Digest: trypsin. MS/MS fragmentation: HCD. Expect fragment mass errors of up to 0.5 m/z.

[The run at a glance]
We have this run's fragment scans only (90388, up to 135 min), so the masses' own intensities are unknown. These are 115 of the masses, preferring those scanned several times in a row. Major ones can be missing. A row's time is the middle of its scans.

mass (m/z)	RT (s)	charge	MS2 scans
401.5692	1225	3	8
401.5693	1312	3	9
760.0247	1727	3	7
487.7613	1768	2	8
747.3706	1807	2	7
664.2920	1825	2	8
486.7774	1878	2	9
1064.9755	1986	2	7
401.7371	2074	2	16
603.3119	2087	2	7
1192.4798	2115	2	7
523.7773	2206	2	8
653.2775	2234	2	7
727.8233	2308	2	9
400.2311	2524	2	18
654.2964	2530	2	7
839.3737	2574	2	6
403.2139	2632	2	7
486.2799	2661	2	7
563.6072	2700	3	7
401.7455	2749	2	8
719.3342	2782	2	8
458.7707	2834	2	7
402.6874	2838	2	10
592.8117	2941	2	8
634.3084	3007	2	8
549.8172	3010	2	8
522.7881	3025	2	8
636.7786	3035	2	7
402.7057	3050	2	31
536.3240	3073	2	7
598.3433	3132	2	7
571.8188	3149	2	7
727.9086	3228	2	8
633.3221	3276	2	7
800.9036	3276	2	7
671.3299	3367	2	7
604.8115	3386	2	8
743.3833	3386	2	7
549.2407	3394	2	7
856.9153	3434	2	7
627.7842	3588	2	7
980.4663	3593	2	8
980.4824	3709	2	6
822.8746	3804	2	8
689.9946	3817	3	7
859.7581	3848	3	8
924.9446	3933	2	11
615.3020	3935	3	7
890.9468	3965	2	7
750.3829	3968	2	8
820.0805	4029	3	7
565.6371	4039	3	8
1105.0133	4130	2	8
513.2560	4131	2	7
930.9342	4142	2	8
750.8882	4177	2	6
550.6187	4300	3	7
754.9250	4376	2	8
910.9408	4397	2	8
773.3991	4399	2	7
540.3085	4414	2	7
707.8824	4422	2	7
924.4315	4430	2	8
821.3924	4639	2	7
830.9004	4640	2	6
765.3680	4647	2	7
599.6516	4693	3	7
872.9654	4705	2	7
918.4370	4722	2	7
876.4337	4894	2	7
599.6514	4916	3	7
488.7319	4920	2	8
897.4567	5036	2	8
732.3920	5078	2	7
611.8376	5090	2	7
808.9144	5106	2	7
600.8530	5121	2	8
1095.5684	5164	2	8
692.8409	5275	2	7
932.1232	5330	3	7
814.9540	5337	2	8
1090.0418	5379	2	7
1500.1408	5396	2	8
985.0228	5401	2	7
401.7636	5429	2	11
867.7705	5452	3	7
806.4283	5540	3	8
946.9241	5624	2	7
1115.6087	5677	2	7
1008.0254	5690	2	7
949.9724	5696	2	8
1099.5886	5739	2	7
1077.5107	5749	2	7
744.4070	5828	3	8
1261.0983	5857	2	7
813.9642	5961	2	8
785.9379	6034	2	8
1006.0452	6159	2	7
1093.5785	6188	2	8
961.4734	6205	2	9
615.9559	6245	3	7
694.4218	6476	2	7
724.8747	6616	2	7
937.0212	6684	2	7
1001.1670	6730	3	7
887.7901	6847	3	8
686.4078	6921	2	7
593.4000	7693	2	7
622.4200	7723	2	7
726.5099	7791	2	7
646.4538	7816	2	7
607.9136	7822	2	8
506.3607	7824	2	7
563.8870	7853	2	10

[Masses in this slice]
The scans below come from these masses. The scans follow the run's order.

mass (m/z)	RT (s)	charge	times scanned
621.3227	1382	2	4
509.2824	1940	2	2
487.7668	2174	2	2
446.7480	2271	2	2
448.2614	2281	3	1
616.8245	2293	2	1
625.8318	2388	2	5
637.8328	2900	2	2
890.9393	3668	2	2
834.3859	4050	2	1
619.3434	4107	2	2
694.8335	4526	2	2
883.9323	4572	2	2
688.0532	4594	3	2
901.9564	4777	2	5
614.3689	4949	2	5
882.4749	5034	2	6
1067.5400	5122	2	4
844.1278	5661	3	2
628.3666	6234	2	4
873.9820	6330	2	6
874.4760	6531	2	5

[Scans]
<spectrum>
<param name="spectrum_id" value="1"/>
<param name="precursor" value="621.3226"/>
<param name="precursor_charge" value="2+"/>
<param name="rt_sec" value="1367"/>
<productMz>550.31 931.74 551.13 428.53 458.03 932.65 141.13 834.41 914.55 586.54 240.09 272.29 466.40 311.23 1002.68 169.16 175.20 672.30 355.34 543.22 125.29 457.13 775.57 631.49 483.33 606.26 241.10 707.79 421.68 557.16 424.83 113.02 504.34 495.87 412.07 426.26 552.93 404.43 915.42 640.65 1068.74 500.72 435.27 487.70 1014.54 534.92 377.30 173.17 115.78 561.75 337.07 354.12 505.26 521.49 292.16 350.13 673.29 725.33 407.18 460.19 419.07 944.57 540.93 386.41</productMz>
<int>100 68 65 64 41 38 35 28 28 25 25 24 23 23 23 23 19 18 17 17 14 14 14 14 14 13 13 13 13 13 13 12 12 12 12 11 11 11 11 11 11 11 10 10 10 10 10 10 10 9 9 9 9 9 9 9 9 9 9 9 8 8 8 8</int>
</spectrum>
Proposed peptides: {"AAPAPAYGDRPR": 0.99}
What each peak is: 125.29 = b2-H2O, 175.20 = y1, 240.09 = b3, 272.29 = y2, 311.23 = b4, 428.53 = y3, 466.40 = y8++, 543.22 = y4, 550.31 = y10++, 834.41 = y7, 914.55 = y8-NH3, 915.42 = y8-NH3 iso1, 931.74 = y8, 932.65 = y8 iso1, 1002.68 = y9

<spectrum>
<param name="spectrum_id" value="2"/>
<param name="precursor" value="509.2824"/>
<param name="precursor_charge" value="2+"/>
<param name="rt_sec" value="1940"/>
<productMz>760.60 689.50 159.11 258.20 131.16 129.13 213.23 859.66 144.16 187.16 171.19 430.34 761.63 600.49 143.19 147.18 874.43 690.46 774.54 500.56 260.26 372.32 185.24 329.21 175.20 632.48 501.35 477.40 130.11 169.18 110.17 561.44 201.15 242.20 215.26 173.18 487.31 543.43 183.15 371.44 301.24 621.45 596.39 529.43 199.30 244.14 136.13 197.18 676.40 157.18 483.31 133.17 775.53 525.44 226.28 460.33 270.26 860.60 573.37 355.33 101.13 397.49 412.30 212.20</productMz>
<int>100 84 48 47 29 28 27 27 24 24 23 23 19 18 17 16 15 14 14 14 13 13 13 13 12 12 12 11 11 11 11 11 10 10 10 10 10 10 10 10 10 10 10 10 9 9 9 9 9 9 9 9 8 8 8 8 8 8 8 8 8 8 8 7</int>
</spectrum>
Proposed peptides: {"SAVAGATAEIK": 0.99}
What each peak is: 129.13 = y1-H2O, 131.16 = a2, 147.18 = y1, 159.11 = b2, 242.20 = y2-H2O, 258.20 = b3, 260.26 = y2, 301.24 = a4, 329.21 = b4, 372.32 = y3-NH3, 430.34 = y9++, 460.33 = y4, 500.56 = p-H2O++, 561.44 = y5, 632.48 = y6, 689.50 = y7, 690.46 = y7 iso1, 760.60 = y8, 761.63 = y8 iso1, 859.66 = y9, 860.60 = y9 iso1

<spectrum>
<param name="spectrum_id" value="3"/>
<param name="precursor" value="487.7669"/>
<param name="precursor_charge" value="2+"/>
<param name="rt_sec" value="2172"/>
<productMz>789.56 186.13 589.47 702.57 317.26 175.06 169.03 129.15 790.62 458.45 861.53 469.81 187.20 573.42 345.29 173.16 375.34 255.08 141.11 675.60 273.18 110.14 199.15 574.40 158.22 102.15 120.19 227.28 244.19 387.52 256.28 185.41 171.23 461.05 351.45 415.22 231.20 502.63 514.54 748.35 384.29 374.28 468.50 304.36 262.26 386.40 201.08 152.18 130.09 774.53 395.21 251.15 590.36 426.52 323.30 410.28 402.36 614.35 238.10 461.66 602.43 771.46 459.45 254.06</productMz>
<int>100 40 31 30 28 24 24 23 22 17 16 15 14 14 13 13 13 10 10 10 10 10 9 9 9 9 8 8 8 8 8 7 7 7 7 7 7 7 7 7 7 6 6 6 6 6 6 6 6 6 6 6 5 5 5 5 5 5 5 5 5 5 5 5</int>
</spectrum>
Proposed peptides: {"GQSLTLAER": 0.99}
What each peak is: 158.22 = a2 or y1-NH3, 169.03 = b2-NH3, 175.06 = y1, 186.13 = b2, 273.18 = b3, 304.36 = y2, 375.34 = y3, 386.40 = b4, 589.47 = y5, 590.36 = y5 iso1, 702.57 = y6, 771.46 = y7-H2O, 789.56 = y7, 790.62 = y7 iso1

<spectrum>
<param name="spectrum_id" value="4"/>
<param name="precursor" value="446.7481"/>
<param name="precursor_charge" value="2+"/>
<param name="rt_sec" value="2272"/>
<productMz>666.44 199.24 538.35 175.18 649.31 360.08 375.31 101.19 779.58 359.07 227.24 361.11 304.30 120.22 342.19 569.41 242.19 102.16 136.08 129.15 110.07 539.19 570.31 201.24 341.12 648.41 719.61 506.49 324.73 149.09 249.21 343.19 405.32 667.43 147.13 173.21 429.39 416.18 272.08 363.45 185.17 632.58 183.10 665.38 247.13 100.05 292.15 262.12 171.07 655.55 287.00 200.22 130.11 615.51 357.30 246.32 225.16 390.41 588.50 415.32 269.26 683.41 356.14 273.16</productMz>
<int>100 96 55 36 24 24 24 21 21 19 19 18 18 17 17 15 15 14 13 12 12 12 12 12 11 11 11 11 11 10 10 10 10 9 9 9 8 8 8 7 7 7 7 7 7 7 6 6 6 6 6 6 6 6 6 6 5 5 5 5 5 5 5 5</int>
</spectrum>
Proposed peptides: {"LLQYAER": 0.99}
What each peak is: 136.08 = imm. Y, 175.18 = y1, 199.24 = a2, 227.24 = b2, 304.30 = y2, 357.30 = y3-H2O, 375.31 = y3, 390.41 = y6++, 538.35 = y4, 539.19 = y4 iso1, 648.41 = y5-H2O, 666.44 = y5, 667.43 = y5 iso1, 779.58 = y6

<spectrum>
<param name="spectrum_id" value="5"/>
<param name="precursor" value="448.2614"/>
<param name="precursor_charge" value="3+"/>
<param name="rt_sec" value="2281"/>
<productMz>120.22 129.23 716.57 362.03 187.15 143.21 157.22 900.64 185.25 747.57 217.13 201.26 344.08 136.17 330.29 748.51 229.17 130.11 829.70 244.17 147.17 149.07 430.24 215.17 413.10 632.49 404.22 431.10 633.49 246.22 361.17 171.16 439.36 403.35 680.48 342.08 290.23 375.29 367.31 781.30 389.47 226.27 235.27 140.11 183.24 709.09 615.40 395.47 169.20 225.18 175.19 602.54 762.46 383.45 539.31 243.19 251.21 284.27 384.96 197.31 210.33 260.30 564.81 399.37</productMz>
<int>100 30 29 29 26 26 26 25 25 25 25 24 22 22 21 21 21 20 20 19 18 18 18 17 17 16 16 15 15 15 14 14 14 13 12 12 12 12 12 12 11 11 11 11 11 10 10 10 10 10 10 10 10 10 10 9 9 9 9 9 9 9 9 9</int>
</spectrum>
Proposed peptides: {"LTDLALNNVNKK": 0.99}
What each peak is: 147.17 = y1, 215.17 = b2, 330.29 = b3, 389.47 = y3, 602.54 = y5, 615.40 = y11++, 716.57 = y6, 829.70 = y7, 900.64 = y8

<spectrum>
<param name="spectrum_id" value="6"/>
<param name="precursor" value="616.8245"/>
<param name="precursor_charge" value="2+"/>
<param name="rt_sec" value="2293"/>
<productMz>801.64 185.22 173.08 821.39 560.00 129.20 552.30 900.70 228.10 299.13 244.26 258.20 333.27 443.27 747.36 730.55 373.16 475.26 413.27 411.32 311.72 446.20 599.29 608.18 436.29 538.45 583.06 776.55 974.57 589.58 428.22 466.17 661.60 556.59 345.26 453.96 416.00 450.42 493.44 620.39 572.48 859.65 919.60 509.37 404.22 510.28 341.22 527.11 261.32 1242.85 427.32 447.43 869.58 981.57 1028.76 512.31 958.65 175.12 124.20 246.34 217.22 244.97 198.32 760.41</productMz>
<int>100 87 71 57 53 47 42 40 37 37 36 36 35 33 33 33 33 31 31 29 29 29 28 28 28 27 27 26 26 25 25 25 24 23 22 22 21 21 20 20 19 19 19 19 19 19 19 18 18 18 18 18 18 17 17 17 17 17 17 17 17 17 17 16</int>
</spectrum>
Proposed peptides: {"GM[Oxidation]QVALGTNAVR": 0.99}
What each peak is: 175.12 = y1, 333.27 = b3, 345.26 = y3, 404.22 = a4, 608.18 = p-H2O++, 730.55 = y7, 801.64 = y8, 900.70 = y9, 1028.76 = y10

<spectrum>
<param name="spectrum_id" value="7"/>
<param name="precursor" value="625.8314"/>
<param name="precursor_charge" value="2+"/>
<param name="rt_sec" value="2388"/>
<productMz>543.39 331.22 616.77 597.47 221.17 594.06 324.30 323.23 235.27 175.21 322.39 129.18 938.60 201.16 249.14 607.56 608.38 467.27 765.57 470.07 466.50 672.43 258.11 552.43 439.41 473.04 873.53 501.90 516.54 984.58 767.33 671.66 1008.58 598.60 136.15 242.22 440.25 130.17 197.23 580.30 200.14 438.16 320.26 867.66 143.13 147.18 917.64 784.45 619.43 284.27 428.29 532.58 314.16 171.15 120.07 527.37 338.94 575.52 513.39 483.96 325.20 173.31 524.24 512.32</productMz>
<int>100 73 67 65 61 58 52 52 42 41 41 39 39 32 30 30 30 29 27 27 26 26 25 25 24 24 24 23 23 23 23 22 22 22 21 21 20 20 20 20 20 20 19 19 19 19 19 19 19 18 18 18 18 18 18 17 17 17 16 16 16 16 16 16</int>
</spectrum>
Proposed peptides: {"TFAM[Oxidation]IKPDGVR": 0.99}
What each peak is: 120.07 = imm. F, 175.21 = y1, 221.17 = a2, 249.14 = b2, 320.26 = b3, 331.22 = y3, 428.29 = y4-H2O, 466.50 = y8++, 467.27 = b4, 501.90 = y9++, 543.39 = y5, 575.52 = y10++, 580.30 = b5, 616.77 = p-H2O++, 784.45 = y7, 984.58 = y9-H2O

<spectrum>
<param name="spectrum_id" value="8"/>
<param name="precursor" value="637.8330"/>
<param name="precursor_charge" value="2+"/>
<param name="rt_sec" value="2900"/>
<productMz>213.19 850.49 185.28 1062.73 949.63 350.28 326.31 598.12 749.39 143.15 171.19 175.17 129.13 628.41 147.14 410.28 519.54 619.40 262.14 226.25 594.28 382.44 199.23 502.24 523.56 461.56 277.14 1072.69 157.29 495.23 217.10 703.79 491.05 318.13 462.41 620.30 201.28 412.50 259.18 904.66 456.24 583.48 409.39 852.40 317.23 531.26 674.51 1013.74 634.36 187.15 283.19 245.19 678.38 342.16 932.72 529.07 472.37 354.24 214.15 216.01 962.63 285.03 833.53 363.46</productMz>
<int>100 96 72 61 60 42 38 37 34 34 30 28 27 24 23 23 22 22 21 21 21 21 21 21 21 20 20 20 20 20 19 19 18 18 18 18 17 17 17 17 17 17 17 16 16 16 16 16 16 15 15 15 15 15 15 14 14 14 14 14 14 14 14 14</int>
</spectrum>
Proposed peptides: {"VLLVTDDENTR": 0.99}
What each peak is: 157.29 = y1-H2O, 175.17 = y1, 185.28 = a2, 213.19 = b2, 259.18 = y2-NH3, 326.31 = b3, 502.24 = y4-NH3, 519.54 = y4, 634.36 = y5, 749.39 = y6, 850.49 = y7, 949.63 = y8, 1062.73 = y9

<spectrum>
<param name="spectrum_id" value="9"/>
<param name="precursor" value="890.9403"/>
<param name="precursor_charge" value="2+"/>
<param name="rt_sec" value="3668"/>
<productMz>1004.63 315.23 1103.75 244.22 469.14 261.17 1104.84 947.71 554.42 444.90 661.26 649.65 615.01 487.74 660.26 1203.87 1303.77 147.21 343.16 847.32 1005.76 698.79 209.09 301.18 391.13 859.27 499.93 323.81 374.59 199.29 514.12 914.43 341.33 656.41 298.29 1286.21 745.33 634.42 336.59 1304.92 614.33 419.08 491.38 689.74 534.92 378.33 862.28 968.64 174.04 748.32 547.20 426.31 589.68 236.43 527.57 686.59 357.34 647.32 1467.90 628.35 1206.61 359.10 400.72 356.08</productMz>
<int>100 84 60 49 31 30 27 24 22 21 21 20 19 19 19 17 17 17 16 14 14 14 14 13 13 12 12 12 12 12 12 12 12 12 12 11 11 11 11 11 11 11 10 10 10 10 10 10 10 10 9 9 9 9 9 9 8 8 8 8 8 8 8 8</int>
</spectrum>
Proposed peptides: {"DQAYTVVGGGDSVSAINK": 0.99}
What each peak is: 147.21 = y1, 244.22 = b2, 261.17 = y2, 298.29 = b3-NH3, 315.23 = b3, 357.34 = y3-NH3, 947.71 = y10, 1004.63 = y11, 1005.76 = y11 iso1, 1103.75 = y12, 1104.84 = y12 iso1, 1303.77 = y14, 1304.92 = y14 iso1

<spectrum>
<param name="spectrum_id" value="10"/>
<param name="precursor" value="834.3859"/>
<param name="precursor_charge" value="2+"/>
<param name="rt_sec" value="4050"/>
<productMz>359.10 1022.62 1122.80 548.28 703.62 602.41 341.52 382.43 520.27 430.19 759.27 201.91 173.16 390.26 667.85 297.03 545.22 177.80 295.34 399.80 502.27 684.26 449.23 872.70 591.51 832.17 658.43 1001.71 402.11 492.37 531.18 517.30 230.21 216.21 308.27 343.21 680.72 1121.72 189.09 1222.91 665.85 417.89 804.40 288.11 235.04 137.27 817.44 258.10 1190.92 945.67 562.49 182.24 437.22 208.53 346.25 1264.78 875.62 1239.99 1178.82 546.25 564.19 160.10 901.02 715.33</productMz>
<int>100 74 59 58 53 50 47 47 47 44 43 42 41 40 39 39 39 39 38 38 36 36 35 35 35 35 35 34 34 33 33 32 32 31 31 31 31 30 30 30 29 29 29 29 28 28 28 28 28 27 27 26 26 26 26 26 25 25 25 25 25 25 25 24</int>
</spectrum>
Proposed peptides: unknown

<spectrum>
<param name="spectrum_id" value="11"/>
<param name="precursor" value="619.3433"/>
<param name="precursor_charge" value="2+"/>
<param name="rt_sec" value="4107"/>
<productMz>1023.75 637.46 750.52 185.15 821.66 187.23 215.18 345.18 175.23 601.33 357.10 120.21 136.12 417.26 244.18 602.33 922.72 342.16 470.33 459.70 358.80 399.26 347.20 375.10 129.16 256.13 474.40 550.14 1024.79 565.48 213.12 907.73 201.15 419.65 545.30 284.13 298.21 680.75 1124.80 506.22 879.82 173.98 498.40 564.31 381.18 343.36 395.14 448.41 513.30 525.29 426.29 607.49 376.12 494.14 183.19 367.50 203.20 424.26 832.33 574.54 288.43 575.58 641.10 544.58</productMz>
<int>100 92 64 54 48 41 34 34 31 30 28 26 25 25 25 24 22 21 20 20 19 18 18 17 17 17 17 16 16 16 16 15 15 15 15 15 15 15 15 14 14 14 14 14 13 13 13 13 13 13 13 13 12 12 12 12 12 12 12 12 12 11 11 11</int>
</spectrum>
Proposed peptides: {"LTTTAIYELGR": 0.99}
What each peak is: 136.12 = imm. Y, 175.23 = y1, 187.23 = a2, 215.18 = b2, 288.43 = a3, 298.21 = b3-H2O, 345.18 = y3, 399.26 = b4-H2O, 417.26 = b4, 470.33 = b5-H2O, 474.40 = y4, 601.33 = b6, 637.46 = y5, 750.52 = y6, 821.66 = y7, 922.72 = y8, 1023.75 = y9, 1024.79 = y9 iso1, 1124.80 = y10

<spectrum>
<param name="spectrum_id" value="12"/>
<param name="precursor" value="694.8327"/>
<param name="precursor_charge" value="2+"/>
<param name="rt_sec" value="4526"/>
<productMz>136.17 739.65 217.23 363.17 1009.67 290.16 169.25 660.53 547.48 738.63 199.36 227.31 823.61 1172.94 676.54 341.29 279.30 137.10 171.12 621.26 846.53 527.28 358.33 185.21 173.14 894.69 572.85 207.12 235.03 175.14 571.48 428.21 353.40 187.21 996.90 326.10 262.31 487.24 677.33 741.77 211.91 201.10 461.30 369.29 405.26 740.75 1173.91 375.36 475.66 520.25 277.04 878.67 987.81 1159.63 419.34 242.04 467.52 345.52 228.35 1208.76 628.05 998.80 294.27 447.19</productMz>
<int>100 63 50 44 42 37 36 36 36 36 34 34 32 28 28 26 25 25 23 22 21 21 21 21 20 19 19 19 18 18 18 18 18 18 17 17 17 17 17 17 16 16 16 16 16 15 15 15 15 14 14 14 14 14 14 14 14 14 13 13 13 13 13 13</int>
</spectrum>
Proposed peptides: {"TDYDAYIALTDK": 0.99}
What each peak is: 136.17 = imm. Y, 217.23 = b2, 262.31 = y2, 363.17 = y3, 547.48 = y5, 660.53 = y6, 823.61 = y7, 894.69 = y8, 1009.67 = y9

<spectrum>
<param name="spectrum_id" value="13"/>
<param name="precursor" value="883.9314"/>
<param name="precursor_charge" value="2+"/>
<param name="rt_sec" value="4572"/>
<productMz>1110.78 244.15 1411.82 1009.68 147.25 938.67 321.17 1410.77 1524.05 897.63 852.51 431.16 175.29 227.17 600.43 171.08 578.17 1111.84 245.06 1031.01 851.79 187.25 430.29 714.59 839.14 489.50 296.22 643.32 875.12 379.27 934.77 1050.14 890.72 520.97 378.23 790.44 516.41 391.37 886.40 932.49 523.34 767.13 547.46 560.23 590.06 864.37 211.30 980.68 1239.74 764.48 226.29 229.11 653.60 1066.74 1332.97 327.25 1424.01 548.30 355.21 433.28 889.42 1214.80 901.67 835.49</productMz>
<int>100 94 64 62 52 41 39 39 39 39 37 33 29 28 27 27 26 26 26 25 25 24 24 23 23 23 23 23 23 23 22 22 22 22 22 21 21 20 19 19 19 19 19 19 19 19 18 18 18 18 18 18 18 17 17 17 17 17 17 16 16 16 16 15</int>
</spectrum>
Proposed peptides: {"DQLGNETASATYELVR": 0.99}
What each peak is: 175.29 = y1, 226.29 = b2-H2O, 227.17 = b2-NH3, 244.15 = b2, 516.41 = y4, 851.79 = y7, 875.12 = p-H2O++, 938.67 = y8, 1009.68 = y9, 1110.78 = y10, 1111.84 = y10 iso1, 1239.74 = y11, 1410.77 = y13, 1524.05 = y14

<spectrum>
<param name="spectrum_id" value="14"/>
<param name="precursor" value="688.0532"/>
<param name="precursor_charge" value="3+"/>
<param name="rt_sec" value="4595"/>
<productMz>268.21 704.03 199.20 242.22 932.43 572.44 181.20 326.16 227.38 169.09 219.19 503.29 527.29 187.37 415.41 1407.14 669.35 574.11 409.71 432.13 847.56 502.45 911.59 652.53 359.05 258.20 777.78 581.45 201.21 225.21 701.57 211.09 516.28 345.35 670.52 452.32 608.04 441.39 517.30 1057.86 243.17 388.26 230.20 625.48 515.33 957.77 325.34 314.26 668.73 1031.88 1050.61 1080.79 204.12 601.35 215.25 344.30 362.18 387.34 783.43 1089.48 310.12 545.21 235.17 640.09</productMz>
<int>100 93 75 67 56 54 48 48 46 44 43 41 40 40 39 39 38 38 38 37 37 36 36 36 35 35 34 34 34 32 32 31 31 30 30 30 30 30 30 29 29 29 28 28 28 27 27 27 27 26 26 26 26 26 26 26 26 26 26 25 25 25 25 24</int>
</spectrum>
Proposed peptides: none found

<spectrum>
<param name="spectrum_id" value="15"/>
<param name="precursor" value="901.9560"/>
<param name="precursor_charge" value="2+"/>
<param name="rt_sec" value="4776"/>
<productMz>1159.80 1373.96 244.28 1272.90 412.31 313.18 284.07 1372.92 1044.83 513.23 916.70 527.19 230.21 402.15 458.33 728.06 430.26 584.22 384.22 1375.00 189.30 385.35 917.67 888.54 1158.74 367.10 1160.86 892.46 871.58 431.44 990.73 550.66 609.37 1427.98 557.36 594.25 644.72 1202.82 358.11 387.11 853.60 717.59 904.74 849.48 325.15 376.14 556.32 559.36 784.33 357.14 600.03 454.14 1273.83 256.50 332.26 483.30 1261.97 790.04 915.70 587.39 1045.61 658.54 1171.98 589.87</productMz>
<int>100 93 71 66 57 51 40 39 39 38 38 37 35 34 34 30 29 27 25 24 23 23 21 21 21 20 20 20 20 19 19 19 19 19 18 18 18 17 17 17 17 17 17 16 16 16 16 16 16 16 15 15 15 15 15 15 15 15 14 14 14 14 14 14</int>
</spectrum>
Proposed peptides: {"GGDTVTLNETDLTQ[Deamidated]IPK": 0.80, "GGDTVTLN[Deamidated]ETDLTQIPK": 0.10}
These differ only in where the modification sits.
What each peak is, taking the likeliest candidate: 230.21 = b3, 244.28 = y2, 313.18 = b4-H2O, 412.31 = b5-H2O, 430.26 = b5, 587.39 = y5, 644.72 = b7, 916.70 = y8, 917.67 = y8 iso1, 1159.80 = y10, 1160.86 = y10 iso1, 1272.90 = y11, 1273.83 = y11 iso1, 1373.96 = y12, 1375.00 = y12 iso1

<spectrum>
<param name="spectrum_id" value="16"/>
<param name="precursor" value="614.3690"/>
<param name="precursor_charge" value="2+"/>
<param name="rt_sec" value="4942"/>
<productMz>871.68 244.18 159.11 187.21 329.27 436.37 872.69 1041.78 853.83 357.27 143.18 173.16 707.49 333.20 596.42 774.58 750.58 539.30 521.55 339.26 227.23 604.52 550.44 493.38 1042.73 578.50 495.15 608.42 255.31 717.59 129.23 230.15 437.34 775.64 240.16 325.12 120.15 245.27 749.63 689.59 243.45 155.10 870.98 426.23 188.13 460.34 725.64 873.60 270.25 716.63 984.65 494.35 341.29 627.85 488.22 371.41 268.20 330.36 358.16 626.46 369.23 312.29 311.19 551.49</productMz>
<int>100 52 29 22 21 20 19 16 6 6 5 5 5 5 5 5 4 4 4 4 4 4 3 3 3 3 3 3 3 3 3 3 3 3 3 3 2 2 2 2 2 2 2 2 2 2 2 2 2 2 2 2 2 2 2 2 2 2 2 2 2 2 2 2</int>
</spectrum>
Proposed peptides: {"SVGLPGLGTLSVK": 0.99}
What each peak is: 129.23 = y1-H2O, 159.11 = a2, 187.21 = b2, 244.18 = b3, 329.27 = a4, 333.20 = y3, 339.26 = b4-H2O, 357.27 = b4, 358.16 = b4 iso1, 436.37 = b5-H2O, 493.38 = b6-H2O, 521.55 = y11++, 604.52 = y6, 717.59 = y7, 774.58 = y8, 775.64 = y8 iso1, 871.68 = y9, 872.69 = y9 iso1, 1041.78 = y11, 1042.73 = y11 iso1

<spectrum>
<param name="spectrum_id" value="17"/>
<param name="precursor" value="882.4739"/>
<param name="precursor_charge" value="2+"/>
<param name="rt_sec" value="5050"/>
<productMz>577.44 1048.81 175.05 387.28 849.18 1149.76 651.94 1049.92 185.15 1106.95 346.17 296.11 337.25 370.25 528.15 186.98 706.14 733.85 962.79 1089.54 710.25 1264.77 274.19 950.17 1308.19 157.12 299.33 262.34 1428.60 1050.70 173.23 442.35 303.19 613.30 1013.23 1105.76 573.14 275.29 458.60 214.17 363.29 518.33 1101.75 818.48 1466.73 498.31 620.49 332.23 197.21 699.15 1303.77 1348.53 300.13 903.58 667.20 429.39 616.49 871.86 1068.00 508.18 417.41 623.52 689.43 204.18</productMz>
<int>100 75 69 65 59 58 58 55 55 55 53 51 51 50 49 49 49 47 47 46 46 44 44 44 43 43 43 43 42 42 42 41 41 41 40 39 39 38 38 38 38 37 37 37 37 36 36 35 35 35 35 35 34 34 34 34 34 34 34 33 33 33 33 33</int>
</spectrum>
Proposed peptides: {"IAIVNM[Oxidation]GSLFQ[Deamidated]QVAQK": 0.80, "IAIVN[Deamidated]M[Oxidation]GSLFQQVAQK": 0.05, "IAIVNM[Oxidation]GSLFQQ[Deamidated]VAQK": 0.05}
These differ only in where the modification sits.
What each peak is, taking the likeliest candidate: 157.12 = a2, 185.15 = b2, 346.17 = y3, 962.79 = y8, 1106.95 = y10, 1466.73 = y13

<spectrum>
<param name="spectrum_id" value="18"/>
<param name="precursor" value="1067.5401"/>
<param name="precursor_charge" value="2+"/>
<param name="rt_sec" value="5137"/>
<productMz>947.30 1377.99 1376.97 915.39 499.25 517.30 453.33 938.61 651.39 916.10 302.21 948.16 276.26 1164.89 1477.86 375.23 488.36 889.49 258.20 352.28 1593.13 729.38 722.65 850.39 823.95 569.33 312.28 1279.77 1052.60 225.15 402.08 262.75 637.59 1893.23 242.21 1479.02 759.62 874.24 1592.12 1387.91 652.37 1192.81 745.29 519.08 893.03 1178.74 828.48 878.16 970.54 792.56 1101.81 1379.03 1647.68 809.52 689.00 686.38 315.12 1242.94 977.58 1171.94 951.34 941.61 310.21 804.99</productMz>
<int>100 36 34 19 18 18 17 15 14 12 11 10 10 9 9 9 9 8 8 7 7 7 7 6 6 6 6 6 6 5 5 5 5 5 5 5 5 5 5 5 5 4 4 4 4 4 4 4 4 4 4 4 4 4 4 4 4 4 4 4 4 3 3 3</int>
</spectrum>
Proposed peptides: {"IQPGM[Oxidation]GGTPDVIETAYLVEK": 0.98}
What each peak is: 225.15 = b2-NH3, 242.21 = b2, 258.20 = y2-H2O, 276.26 = y2, 375.23 = y3, 488.36 = y4, 651.39 = y5, 652.37 = y5 iso1, 689.00 = y12++, 722.65 = y6, 889.49 = y17-H2O++, 947.30 = y18++, 970.54 = b10, 1052.60 = b11-NH3, 1164.89 = y10, 1279.77 = y11, 1376.97 = y12, 1377.99 = y12 iso1, 1477.86 = y13, 1479.02 = y13 iso1

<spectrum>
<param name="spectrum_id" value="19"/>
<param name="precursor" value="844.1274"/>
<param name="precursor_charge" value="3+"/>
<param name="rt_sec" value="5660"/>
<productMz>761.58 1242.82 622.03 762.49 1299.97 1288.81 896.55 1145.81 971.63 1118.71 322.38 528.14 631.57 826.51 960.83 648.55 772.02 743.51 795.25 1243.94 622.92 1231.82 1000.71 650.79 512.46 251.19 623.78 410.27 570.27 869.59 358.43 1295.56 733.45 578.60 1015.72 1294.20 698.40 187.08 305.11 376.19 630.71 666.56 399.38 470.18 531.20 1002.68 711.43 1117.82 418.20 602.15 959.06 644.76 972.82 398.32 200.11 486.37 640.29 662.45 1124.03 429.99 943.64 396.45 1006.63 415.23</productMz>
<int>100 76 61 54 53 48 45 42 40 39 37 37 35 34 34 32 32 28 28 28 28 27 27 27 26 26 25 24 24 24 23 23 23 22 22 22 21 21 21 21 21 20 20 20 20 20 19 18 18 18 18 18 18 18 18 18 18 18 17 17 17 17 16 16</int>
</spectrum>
Proposed peptides: {"LHAPNDLPLM[Oxidation]LGPGQTQSLLTAVK": 0.99}
What each peak is: 251.19 = b2, 322.38 = b3, 429.99 = b8++, 486.37 = b9++, 622.03 = y12++, 648.55 = b6, 650.79 = y13++, 743.51 = b7-H2O, 761.58 = b7, 762.49 = b7 iso1, 943.64 = a9 or y9-NH3, 960.83 = y9, 971.63 = b9, 972.82 = b9 iso1, 1000.71 = b19++, 1118.71 = b10, 1145.81 = y11, 1231.82 = b11, 1242.82 = y12, 1243.94 = y12 iso1, 1288.81 = b12, 1299.97 = y13

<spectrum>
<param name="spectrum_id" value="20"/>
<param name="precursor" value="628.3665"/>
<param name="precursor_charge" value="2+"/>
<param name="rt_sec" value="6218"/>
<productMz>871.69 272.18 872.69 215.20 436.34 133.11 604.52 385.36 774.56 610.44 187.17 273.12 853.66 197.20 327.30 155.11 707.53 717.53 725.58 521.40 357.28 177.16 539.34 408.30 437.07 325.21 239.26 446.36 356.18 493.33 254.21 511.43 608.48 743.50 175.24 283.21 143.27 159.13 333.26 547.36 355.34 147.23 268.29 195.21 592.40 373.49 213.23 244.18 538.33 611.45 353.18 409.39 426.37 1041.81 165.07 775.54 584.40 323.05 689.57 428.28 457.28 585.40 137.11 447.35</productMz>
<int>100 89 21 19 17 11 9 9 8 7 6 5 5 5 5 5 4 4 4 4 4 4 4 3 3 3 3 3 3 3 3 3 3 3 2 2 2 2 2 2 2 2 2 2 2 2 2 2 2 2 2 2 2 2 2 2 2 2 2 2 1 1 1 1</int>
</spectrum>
Against scan 16, this peptide measures about 27.99 Da heavier. Recurring here: that scan's y3, y6, y7, y8 and y9. Moved by the same mass: scan 16's b2 to 215.20, b3 to 272.18, b4 to 385.36.
Proposed peptides: {"[Formyl]-SVGLPGLGTLSVK": 0.85}
What each peak is: 147.23 = y1, 187.17 = a2, 197.20 = b2-H2O, 215.20 = b2, 254.21 = b3-H2O, 272.18 = b3, 333.26 = y3, 357.28 = a4, 385.36 = b4, 436.34 = y9++, 446.36 = y4, 511.43 = a6, 539.34 = b6, 547.36 = y5, 604.52 = y6, 717.53 = y7, 774.56 = y8, 775.54 = y8 iso1, 853.66 = y9-H2O, 871.69 = y9, 872.69 = y9 iso1

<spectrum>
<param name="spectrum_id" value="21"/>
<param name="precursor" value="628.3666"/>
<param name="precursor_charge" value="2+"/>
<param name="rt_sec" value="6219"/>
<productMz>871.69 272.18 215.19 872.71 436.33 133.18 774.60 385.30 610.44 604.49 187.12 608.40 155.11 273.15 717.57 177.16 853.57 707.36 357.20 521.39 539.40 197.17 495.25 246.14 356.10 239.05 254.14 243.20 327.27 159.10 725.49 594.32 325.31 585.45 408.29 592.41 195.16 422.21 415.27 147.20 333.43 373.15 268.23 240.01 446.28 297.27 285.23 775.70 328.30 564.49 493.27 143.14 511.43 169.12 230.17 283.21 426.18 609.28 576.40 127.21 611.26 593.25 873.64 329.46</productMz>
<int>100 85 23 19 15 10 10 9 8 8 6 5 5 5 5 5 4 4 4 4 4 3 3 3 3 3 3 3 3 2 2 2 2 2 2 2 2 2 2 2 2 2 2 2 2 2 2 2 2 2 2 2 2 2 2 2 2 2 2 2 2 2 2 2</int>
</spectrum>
Same precursor as scan 20 and at about the same time. Shared peaks include that scan's b4, b6, y1, y6, y7, y8, y9 and y9++.
Proposed peptides: {"[Formyl]-SVGLPGLGTLSVK": 0.85}
What each peak is: 147.20 = y1, 187.12 = a2, 197.17 = b2-H2O, 215.19 = b2, 246.14 = y2, 254.14 = b3-H2O, 272.18 = b3, 385.30 = b4, 436.33 = y9++, 539.40 = b6, 604.49 = y6, 717.57 = y7, 774.60 = y8, 775.70 = y8 iso1, 853.57 = y9-H2O, 871.69 = y9, 872.71 = y9 iso1

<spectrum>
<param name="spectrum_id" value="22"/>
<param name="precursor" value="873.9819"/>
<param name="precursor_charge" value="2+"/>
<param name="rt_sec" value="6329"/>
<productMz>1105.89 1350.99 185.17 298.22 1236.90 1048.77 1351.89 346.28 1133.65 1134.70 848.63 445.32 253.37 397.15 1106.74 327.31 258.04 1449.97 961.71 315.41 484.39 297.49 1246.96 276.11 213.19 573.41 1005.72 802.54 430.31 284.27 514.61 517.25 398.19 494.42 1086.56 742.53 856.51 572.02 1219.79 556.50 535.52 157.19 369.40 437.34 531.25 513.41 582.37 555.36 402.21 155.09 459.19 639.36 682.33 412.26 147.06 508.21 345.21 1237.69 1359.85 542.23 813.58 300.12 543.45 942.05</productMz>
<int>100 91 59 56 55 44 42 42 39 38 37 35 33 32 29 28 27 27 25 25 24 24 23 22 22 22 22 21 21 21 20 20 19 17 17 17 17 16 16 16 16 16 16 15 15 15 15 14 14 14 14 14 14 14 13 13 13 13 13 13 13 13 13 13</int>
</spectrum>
Proposed peptides: {"IAIVNMGSLFQQVAQK": 0.99}
What each peak is: 147.06 = y1, 157.19 = a2, 185.17 = b2, 298.22 = b3, 346.28 = y3, 369.40 = a4, 397.15 = b4, 445.32 = y4, 494.42 = b5-NH3, 555.36 = y5-H2O, 556.50 = y5-NH3, 573.41 = y5, 682.33 = b7-NH3, 848.63 = y7, 961.71 = y8, 1048.77 = y9, 1105.89 = y10, 1106.74 = y10 iso1, 1219.79 = y11-NH3, 1236.90 = y11, 1350.99 = y12, 1351.89 = y12 iso1, 1449.97 = y13

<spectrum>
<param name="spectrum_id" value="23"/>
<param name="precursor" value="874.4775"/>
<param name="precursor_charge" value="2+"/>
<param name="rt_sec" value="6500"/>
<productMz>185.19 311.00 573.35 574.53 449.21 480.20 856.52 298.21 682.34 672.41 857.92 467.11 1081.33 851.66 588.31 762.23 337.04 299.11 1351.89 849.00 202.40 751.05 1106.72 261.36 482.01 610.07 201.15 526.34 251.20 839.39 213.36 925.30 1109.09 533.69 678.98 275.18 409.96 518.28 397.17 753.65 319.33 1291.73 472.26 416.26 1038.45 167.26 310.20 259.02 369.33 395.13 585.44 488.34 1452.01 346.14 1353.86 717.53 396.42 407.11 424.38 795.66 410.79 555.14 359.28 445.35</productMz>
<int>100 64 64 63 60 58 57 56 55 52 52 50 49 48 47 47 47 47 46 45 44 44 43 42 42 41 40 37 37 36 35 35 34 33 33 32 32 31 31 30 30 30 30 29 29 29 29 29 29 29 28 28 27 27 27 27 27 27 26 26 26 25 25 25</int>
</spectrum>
Against scan 22, this peptide measures about 0.99 Da heavier. Recurring here: scan 22's b2, b3, b4, y3, y4 and y5.
Proposed peptides: {"IAIVNMGSLFQ[Deamidated]QVAQK": 0.85, "IAIVNMGSLFQQ[Deamidated]VAQK": 0.10}
These differ only in where the modification sits.
What each peak is, taking the likeliest candidate: 167.26 = b2-H2O, 185.19 = b2, 275.18 = y2, 298.21 = b3, 346.14 = y3, 369.33 = a4, 397.17 = b4, 445.35 = y4, 482.01 = y8++, 573.35 = y5, 682.34 = b7-NH3, 1106.72 = y10, 1351.89 = y12

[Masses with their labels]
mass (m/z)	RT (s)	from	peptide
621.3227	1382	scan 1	AAPAPAYGDRPR
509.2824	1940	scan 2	SAVAGATAEIK
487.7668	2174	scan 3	GQSLTLAER
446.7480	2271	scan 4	LLQYAER
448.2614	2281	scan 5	LTDLALNNVNKK
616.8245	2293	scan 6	GM[Oxidation]QVALGTNAVR
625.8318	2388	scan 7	TFAM[Oxidation]IKPDGVR
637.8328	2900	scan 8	VLLVTDDENTR
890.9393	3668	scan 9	DQAYTVVGGGDSVSAINK
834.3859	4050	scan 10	unlabelled
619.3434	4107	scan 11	LTTTAIYELGR
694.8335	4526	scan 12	TDYDAYIALTDK
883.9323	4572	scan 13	DQLGNETASATYELVR
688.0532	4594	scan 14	unlabelled
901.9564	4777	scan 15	GGDTVTLNETDLTQ[Deamidated]IPK (site uncertain)
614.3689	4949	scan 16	SVGLPGLGTLSVK
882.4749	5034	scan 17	IAIVNM[Oxidation]GSLFQ[Deamidated]QVAQK (site uncertain)
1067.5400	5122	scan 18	IQPGM[Oxidation]GGTPDVIETAYLVEK
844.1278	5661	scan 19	LHAPNDLPLM[Oxidation]LGPGQTQSLLTAVK
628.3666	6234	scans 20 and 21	[Formyl]-SVGLPGLGTLSVK
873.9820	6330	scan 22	IAIVNMGSLFQQVAQK
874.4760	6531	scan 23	IAIVNMGSLFQ[Deamidated]QVAQK (site uncertain)